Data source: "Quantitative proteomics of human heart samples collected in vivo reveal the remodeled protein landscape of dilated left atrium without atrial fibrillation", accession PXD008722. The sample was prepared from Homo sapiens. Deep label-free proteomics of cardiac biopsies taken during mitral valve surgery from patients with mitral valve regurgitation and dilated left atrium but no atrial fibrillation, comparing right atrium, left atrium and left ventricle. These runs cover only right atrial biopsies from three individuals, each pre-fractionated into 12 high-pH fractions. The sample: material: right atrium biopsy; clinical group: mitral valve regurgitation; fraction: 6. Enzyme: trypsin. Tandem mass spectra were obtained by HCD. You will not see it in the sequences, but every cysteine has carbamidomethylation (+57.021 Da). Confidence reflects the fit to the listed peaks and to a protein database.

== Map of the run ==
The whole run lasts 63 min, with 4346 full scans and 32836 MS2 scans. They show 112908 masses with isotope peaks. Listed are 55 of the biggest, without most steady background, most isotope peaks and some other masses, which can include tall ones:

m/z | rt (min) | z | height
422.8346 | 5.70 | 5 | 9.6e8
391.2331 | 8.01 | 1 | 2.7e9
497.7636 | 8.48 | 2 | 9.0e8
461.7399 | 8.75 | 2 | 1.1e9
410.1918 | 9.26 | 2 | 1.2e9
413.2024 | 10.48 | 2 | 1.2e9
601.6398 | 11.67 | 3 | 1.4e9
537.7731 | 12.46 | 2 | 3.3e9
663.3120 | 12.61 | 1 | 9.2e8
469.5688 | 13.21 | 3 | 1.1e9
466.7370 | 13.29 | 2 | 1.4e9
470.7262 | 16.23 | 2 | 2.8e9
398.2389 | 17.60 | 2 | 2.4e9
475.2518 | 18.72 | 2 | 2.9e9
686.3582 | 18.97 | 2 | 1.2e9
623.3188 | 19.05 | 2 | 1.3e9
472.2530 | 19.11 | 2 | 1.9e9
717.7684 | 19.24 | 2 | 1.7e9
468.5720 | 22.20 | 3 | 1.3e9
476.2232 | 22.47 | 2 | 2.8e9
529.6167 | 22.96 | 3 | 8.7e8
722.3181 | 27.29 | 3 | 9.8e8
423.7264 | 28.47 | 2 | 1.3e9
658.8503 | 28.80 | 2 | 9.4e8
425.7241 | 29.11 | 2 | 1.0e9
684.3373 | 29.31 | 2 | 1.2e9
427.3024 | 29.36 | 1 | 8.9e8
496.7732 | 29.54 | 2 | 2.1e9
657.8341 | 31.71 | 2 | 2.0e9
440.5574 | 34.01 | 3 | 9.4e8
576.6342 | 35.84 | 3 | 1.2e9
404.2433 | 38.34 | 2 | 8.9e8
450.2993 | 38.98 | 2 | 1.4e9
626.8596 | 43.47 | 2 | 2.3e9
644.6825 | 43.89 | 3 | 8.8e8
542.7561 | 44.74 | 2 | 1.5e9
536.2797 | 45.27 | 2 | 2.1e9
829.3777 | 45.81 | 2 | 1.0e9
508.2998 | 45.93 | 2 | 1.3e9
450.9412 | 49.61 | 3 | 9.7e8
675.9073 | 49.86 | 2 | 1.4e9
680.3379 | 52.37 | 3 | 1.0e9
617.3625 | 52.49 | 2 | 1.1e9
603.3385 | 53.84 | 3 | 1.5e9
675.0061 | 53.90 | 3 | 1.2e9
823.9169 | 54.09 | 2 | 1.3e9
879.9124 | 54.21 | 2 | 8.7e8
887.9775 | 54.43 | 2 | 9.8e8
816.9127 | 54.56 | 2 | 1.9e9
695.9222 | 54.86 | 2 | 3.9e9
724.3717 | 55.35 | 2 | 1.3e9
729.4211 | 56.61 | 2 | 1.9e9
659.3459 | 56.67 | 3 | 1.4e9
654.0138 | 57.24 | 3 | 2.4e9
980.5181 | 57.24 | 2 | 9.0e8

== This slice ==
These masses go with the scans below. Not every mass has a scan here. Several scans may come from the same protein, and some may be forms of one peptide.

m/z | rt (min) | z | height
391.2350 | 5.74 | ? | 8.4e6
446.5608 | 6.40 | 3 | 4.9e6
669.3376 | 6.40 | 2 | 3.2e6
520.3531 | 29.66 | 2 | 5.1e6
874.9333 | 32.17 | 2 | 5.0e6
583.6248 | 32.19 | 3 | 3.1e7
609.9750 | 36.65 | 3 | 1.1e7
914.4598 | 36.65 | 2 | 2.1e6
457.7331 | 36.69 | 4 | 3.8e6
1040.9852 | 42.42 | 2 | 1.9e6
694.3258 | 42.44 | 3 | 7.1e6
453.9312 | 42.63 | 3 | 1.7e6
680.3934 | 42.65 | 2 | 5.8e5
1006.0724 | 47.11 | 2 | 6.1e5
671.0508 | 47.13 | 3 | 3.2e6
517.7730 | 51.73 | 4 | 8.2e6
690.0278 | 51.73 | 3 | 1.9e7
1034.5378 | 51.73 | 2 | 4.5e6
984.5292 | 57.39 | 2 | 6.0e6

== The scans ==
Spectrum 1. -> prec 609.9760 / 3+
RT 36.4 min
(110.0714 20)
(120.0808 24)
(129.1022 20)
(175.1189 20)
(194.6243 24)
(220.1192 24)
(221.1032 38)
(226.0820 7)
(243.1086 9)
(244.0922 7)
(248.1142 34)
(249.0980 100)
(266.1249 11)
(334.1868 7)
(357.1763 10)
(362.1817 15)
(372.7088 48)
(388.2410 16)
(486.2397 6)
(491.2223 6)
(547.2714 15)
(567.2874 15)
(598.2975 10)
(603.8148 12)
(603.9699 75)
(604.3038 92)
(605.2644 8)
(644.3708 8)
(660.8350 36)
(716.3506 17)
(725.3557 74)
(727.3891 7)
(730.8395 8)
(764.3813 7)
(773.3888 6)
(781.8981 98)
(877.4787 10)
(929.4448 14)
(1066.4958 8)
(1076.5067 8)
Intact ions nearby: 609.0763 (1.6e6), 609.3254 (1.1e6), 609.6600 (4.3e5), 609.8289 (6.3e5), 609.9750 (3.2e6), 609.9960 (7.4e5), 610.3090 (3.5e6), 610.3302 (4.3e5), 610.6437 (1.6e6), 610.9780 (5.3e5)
Peaks accounted for:
249.0980 → b2-NH3
781.8981 → y13²⁺
604.3038 → precursor-NH3³⁺
603.9699 → precursor-H2O³⁺
725.3557 → y12²⁺
372.7088 → y6²⁺
660.8350 → y11²⁺
248.1142 → b2-H2O
120.0808 → imm(F)
194.6243 → y3²⁺
110.0714 → imm(H)
175.1189 → y1
716.3506 → y12-H2O²⁺
388.2410 → y3
567.2874 → y14³⁺
547.2714 → y9²⁺
362.1817 → b3-NH3
929.4448 → y8-NH3
603.8148 → y10²⁺
266.1249 → b2
357.1763 → int(IEN)
1076.5067 → y9-NH3
1066.4958 → b9-H2O
605.2644 → b5-NH3
226.0820 → int(EN-H2O)
244.0922 → int(EN)
727.3891 → y6-NH3
486.2397 → y4-NH3
773.3888 → y13-NH3²⁺
491.2223 → b4-NH3
Peptide: QHIENLFSDLQDGRR - 99%
From: Dystrophin (DMD, P11532)

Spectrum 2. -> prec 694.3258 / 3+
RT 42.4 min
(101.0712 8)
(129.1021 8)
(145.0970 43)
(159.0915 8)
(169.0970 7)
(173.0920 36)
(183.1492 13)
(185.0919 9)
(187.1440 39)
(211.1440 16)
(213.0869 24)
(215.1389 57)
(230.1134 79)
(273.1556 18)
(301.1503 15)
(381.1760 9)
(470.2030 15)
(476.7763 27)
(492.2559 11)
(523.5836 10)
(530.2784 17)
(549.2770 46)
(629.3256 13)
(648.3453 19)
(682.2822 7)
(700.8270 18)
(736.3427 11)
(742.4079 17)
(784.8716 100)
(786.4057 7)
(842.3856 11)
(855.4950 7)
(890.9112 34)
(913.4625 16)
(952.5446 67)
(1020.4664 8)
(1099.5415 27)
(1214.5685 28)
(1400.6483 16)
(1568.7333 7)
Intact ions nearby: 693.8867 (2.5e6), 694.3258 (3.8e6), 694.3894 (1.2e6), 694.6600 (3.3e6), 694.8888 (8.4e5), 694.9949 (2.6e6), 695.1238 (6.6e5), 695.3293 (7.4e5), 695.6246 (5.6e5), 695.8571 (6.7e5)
Peaks accounted for:
784.8716 → y13²⁺
230.1134 → b3
549.2770 → y5
145.0970 → a2
173.0920 → b2
890.9112 → y15²⁺
1214.5685 → y10
1099.5415 → y9
213.0869 → int(PD)
648.3453 → y6
700.8270 → y11²⁺
273.1556 → a4
913.4625 → y8
1400.6483 → y11
301.1503 → b4
470.2030 → int(DPAW)
492.2559 → y4
842.3856 → y14²⁺
736.3427 → y12²⁺
185.0919 → int(PD-CO)
381.1760 → int(APDP)
159.0915 → imm(W)
101.0712 → imm(Q)
1568.7333 → y13
169.0970 → int(AP)
682.2822 → int(PDPAWD)
Peptide: TAGAPDPAWDWQHVGPGYR - 99%
From: Nucleolar protein 3 (NOL3, O60936)

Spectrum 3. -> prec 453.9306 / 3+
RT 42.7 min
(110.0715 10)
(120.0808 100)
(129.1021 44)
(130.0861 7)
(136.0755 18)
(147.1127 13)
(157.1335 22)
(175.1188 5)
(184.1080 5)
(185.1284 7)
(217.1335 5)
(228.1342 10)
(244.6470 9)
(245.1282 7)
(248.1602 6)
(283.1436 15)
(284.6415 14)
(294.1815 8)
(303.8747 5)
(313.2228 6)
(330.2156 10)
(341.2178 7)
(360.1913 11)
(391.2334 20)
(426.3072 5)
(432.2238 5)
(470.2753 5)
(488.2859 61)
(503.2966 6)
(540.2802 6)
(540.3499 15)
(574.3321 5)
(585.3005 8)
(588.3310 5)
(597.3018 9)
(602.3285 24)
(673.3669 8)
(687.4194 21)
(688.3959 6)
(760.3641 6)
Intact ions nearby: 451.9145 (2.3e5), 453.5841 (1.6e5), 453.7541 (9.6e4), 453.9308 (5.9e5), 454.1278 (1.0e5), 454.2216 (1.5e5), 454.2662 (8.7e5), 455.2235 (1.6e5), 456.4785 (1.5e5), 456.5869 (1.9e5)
Peaks accounted for:
120.0808 → imm(F)
488.2859 → y4
129.1021 → y1-H2O
602.3285 → y5
157.1335 → a2
687.4194 → b6
391.2334 → y3
540.3499 → b5
147.1127 → y1
228.1342 → int(LN)
244.6470 → y4²⁺
585.3005 → y5-NH3
673.3669 → y6
294.1815 → y2
130.0861 → y1-NH3
245.1282 → int(PF)
185.1284 → b2
313.2228 → b3
503.2966 → int(KLNF)
217.1335 → int(PF-CO)
426.3072 → b4
470.2753 → y4-H2O
588.3310 → y10²⁺
Peptide: ALKLNFANPPFK - 99%
From: Dual specificity mitogen-activated protein kinase kinase 4 (MAP2K4, P45985)

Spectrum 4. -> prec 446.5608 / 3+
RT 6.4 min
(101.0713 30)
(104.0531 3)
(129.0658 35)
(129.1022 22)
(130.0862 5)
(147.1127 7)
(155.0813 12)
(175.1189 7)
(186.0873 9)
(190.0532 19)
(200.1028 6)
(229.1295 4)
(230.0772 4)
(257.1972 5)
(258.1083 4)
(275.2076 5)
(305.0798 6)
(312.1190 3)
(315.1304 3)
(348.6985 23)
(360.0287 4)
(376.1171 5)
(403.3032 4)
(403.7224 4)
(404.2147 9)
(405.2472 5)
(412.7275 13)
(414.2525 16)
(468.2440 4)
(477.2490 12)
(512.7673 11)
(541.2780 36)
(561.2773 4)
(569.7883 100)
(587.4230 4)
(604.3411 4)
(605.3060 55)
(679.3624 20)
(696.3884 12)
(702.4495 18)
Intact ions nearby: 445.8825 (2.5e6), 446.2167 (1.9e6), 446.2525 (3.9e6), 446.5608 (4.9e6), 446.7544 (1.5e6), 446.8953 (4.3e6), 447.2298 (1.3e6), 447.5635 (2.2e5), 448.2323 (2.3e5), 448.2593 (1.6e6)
Peaks accounted for:
569.7883 → y12²⁺
605.3060 → y13²⁺
541.2780 → y11²⁺
129.0658 → b2
101.0713 → a2
348.6985 → y7²⁺
679.3624 → y7-NH3
412.7275 → y8²⁺
696.3884 → y7
477.2490 → y9²⁺
155.0813 → int(PG)
512.7673 → y10²⁺
404.2147 → y8-NH3²⁺
186.0873 → int(AGG)
175.1189 → y1
200.1028 → b3
258.1083 → int(EQ)
561.2773 → y12-NH3²⁺
468.2440 → y9-H2O²⁺
315.1304 → int(GGAE)
Peptide: GAAGGAEQPGPGGRR - 99%
From: Ethanolamine-phosphate cytidylyltransferase (PCYT2, Q99447)

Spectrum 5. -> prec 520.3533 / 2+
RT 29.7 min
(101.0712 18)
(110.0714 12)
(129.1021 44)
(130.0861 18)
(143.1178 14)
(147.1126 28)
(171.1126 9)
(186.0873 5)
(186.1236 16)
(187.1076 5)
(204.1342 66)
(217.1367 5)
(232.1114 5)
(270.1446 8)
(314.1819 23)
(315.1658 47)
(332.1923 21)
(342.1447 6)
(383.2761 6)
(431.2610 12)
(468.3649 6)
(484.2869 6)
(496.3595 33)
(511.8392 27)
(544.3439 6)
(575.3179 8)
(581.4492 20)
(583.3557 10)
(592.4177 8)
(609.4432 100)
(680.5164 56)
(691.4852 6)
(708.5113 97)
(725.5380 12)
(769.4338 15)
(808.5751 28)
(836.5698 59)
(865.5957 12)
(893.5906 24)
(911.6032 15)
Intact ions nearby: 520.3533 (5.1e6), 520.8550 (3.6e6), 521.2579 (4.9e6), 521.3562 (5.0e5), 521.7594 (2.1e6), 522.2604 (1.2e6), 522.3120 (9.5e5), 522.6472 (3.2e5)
Peaks accounted for:
609.4432 → b5
708.5113 → b6
204.1342 → y2
836.5698 → b7
680.5164 → a6
315.1658 → y3-NH3
129.1021 → y1-H2O
496.3595 → b4
147.1126 → y1
808.5751 → a7
511.8392 → precursor-NH3²⁺
893.5906 → b8
314.1819 → y3-H2O
332.1923 → y3
581.4492 → a5
130.0861 → y1-NH3
101.0712 → imm(Q)
186.1236 → y2-H2O
431.2610 → y4
865.5957 → a8
592.4177 → b5-NH3
544.3439 → y5
468.3649 → a4
383.2761 → b3
691.4852 → b6-NH3
186.0873 → int(QG)
187.1076 → y2-NH3
Peptide: RLLLLVQGK - 99%
From: Nucleolar protein 3 (NOL3, O60936)

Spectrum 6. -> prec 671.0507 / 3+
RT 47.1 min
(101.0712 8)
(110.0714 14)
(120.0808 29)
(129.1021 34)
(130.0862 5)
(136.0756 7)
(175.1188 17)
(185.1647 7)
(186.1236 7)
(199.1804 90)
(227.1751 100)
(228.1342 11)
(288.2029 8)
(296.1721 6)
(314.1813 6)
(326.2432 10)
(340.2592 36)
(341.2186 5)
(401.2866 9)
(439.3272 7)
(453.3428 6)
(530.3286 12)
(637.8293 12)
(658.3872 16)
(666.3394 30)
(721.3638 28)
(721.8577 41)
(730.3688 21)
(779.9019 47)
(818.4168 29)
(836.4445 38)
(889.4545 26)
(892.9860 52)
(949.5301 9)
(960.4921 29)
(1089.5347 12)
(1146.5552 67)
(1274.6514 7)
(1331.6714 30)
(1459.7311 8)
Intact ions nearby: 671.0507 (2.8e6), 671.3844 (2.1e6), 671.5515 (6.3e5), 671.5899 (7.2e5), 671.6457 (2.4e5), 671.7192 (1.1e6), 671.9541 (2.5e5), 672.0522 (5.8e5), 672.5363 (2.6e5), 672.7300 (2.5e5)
Peaks accounted for:
227.1751 → b2
199.1804 → a2
1146.5552 → y10
892.9860 → y16²⁺
779.9019 → y14²⁺
721.8577 → y13-NH3²⁺
836.4445 → y15²⁺
340.2592 → b3
666.3394 → y12²⁺
1331.6714 → y12
818.4168 → y6
960.4921 → y8
721.3638 → y13-H2O²⁺
889.4545 → y7
730.3688 → y13²⁺
175.1188 → y1
658.3872 → y5
637.8293 → y11²⁺
1089.5347 → y9
530.3286 → y4
228.1342 → int(VQ)
326.2432 → int(LLV)
401.2866 → y3
949.5301 → y17²⁺
1459.7311 → y13
288.2029 → y2
101.0712 → imm(Q)
1274.6514 → y11
186.1236 → int(GK)
439.3272 → int(LLLV)
314.1813 → int(QGK)
453.3428 → b4
341.2186 → int(LVQ)
Peptide: LLLLVQGKGEAACQELLR - 99%
From: Nucleolar protein 3 (NOL3, O60936)

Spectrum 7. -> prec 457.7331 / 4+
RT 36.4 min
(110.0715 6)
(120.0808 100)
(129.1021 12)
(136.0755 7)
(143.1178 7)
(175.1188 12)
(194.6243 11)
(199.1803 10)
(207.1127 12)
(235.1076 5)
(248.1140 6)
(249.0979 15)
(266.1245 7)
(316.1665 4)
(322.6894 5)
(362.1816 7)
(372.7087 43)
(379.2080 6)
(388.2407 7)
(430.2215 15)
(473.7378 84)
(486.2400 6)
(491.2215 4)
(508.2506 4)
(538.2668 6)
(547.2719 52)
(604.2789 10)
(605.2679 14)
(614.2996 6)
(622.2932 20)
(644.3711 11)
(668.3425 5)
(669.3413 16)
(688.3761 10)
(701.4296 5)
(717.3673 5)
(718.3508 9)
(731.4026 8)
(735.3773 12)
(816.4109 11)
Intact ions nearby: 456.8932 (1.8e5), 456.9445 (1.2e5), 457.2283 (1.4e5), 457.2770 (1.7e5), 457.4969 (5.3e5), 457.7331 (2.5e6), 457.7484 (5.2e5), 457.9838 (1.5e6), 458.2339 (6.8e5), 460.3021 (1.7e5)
Same neutral mass as scan 1, in a different charge state and at about the same time. Shared peaks include that scan's b2, y1, y3, y3²⁺, y6²⁺ and y9²⁺.
Peaks accounted for:
120.0808 → imm(F)
473.7378 → y8²⁺
547.2719 → y9²⁺
372.7087 → y6²⁺
622.2932 → b5
249.0979 → b2-NH3
430.2215 → y7²⁺
605.2679 → b5-NH3
175.1188 → y1
735.3773 → b6
207.1127 → int(FS-CO)
194.6243 → y3²⁺
604.2789 → b5-H2O
718.3508 → b6-NH3
388.2407 → y3
266.1245 → b2
362.1816 → b3-NH3
248.1140 → b2-H2O
614.2996 → y5-NH3
486.2400 → y4-NH3
110.0715 → imm(H)
538.2668 → y9-H2O²⁺
379.2080 → b3
235.1076 → int(FS)
717.3673 → b6-H2O
491.2215 → b4-NH3
508.2506 → b4
316.1665 → y5²⁺
Peptide: QHIENLFSDLQDGRR - 99%
From: Dystrophin (DMD, P11532)

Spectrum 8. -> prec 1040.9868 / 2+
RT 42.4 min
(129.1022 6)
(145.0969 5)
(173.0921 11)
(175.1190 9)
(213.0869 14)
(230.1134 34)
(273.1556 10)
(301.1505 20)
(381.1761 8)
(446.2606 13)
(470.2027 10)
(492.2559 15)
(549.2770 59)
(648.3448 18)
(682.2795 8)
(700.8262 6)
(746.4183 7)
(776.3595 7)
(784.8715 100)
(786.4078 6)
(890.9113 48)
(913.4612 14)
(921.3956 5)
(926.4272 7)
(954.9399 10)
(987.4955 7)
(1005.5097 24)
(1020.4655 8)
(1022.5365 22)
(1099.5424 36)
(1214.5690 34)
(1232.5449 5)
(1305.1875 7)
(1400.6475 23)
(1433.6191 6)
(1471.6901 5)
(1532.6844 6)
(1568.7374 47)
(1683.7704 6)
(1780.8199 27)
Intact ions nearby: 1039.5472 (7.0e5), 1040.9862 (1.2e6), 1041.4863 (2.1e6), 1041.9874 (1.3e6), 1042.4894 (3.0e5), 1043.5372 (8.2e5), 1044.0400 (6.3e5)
The same neutral mass as scan 2, at another charge and at about the same time. The peaks in common include that scan's y8, y9, y10, y11, y11²⁺, y13, y13²⁺ and y15²⁺.
Peaks accounted for:
784.8715 → y13²⁺
549.2770 → y5
890.9113 → y15²⁺
1568.7374 → y13
1099.5424 → y9
230.1134 → b3
1214.5690 → y10
1780.8199 → y15
1400.6475 → y11
301.1505 → b4
648.3448 → y6
492.2559 → y4
213.0869 → int(PD)
913.4612 → y8
173.0921 → b2
273.1556 → a4
470.2027 → int(DPAW)
954.9399 → y17²⁺
175.1190 → y1
682.2795 → int(PDPAWD)
381.1761 → int(APDP)
776.3595 → y13-NH3²⁺
926.4272 → y16²⁺
1683.7704 → y14
1532.6844 → b14
700.8262 → y11²⁺
1433.6191 → b13
1471.6901 → y12
145.0969 → a2
Peptide: TAGAPDPAWDWQHVGPGYR - 99%
From: Nucleolar protein 3 (NOL3, O60936)

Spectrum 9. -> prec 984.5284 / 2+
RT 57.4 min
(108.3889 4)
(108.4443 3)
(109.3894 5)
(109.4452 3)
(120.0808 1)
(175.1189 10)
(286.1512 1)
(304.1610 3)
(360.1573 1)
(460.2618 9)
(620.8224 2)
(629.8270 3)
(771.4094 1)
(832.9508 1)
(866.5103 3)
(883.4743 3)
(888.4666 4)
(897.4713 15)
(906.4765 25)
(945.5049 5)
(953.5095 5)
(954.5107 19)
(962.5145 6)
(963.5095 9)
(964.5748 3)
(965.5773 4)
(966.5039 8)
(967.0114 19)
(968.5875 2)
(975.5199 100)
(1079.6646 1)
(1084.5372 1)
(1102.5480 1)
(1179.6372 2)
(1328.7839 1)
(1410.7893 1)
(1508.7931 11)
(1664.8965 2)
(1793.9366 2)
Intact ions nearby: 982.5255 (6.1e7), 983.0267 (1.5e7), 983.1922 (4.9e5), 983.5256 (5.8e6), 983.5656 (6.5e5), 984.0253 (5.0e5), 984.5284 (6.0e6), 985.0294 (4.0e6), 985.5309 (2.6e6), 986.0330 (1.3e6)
Peaks accounted for:
975.5199 → precursor-H2O²⁺
897.4713 → b14²⁺
1508.7931 → b12
175.1189 → y1
460.2618 → y3
888.4666 → b14-H2O²⁺
629.8270 → y10²⁺
866.5103 → b6
304.1610 → y2
1664.8965 → b13
1179.6372 → b9
620.8224 → y10-H2O²⁺
1793.9366 → b14
286.1512 → y2-H2O
832.9508 → b13²⁺
1102.5480 → y9
771.4094 → y6-H2O
1084.5372 → y9-H2O
Peptide: [+210.1984]-GNAQERPSETIDRER - 35%
From: Nucleolar protein 3 (NOL3, O60936), if the peptide is right

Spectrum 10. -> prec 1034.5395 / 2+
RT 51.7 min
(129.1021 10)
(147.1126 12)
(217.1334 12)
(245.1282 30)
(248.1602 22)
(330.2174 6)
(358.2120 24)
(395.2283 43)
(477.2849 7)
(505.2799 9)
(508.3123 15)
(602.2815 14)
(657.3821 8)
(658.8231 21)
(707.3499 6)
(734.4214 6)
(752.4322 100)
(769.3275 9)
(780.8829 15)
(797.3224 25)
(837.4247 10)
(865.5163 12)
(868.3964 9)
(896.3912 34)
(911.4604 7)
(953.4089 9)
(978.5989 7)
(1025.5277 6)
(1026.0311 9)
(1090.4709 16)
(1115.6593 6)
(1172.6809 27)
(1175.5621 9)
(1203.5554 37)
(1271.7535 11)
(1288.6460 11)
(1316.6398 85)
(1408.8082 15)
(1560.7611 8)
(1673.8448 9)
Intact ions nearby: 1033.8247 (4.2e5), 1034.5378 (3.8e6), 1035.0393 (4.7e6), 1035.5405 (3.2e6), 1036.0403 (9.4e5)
Peaks accounted for:
752.4322 → y6
1316.6398 → b13
395.2283 → y3
1203.5554 → b12
896.3912 → b9
245.1282 → int(PF)
1172.6809 → y10
797.3224 → b8
358.2120 → int(IPF)
248.1602 → y2
658.8231 → b13²⁺
1090.4709 → b11
780.8829 → b15²⁺
508.3123 → y4
1408.8082 → y12
602.2815 → b12²⁺
147.1126 → y1
865.5163 → y7
217.1334 → int(PF-CO)
1271.7535 → y11
1288.6460 → a13
837.4247 → b16²⁺
129.1021 → y1-H2O
505.2799 → int(PFIF)
953.4089 → b10
1026.0311 → precursor-NH3²⁺
769.3275 → a8
1673.8448 → b16
868.3964 → a9
1175.5621 → a12
1560.7611 → b15
978.5989 → y8
707.3499 → b14²⁺
1025.5277 → precursor-H2O²⁺
1115.6593 → y9
734.4214 → y6-H2O
Peptide: GPSSEAMHVGHLIPFIFTK - 99%
From: Tryptophan--tRNA ligase, cytoplasmic (WARS1, P23381)

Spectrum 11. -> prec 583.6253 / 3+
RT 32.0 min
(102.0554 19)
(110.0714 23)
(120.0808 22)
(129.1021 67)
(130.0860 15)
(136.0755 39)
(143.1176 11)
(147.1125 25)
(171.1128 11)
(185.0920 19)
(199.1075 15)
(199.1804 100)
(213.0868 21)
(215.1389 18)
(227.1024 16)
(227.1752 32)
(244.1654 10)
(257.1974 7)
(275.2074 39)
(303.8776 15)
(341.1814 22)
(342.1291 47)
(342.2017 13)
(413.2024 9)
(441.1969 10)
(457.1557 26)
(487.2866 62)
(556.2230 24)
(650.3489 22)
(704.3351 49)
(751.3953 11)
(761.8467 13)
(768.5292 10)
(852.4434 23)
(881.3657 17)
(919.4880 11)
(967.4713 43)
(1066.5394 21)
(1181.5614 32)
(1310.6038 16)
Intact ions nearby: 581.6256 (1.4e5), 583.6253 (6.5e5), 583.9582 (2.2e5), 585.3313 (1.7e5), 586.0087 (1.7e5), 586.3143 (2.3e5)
Peaks accounted for:
199.1804 → a2
129.1021 → y1-H2O
487.2866 → y4
704.3351 → y12²⁺
342.1291 → int(DPE)
967.4713 → y8
136.0755 → imm(Y)
275.2074 → y2
227.1752 → b2
1181.5614 → y10
457.1557 → int(DPED)
147.1125 → y1
556.2230 → int(PEDVD)
852.4434 → y7
341.1814 → int(PDK)
650.3489 → y5
1066.5394 → y9
213.0868 → int(DP)
185.0920 → int(DP-CO)
102.0554 → imm(E)
227.1024 → int(PE)
1310.6038 → y11
130.0860 → y1-NH3
199.1075 → int(PE-CO)
342.2017 → b3
761.8467 → y13²⁺
751.3953 → y6
441.1969 → int(PEDV)
257.1974 → y2-H2O
Peptide: LLDPEDVDTTYPDKK - 99%
From: Dystrophin (DMD, P11532)

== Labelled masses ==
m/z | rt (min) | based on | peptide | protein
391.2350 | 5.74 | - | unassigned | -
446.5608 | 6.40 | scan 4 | GAAGGAEQPGPGGRR | PCYT2
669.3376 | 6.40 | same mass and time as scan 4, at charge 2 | GAAGGAEQPGPGGRR | PCYT2
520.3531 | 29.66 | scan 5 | RLLLLVQGK | NOL3
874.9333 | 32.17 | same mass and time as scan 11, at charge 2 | LLDPEDVDTTYPDKK | DMD
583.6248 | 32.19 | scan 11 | LLDPEDVDTTYPDKK | DMD
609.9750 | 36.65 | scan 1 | QHIENLFSDLQDGRR | DMD
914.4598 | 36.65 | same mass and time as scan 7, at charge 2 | QHIENLFSDLQDGRR | DMD
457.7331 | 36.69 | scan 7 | QHIENLFSDLQDGRR | DMD
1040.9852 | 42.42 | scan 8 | TAGAPDPAWDWQHVGPGYR | NOL3
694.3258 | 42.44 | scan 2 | TAGAPDPAWDWQHVGPGYR | NOL3
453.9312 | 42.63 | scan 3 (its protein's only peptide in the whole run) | ALKLNFANPPFK | MAP2K4 (rests on one peptide)
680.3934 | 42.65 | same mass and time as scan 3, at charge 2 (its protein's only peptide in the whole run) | ALKLNFANPPFK | MAP2K4 (rests on one peptide)
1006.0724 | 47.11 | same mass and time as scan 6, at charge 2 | LLLLVQGKGEAACQELLR | NOL3
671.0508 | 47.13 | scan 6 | LLLLVQGKGEAACQELLR | NOL3
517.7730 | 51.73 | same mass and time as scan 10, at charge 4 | GPSSEAMHVGHLIPFIFTK | WARS1
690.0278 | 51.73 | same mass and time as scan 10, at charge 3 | GPSSEAMHVGHLIPFIFTK | WARS1
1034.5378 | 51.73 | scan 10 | GPSSEAMHVGHLIPFIFTK | WARS1
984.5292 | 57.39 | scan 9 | [+210.1984]-GNAQERPSETIDRER (only a guess) | NOL3, if the peptide is right

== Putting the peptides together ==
- Scans 1, 7 and 11: 2 peptides of Dystrophin (DMD, P11532). These scans cover residues 35-49 and 212-226 of its 3685 residues.
- Scans 2, 5, 6 and 8: 3 peptides of Nucleolar protein 3 (NOL3, O60936). These scans cover residues 60-78 and 83-101 of its 208 residues. Scan 9 may belong here too.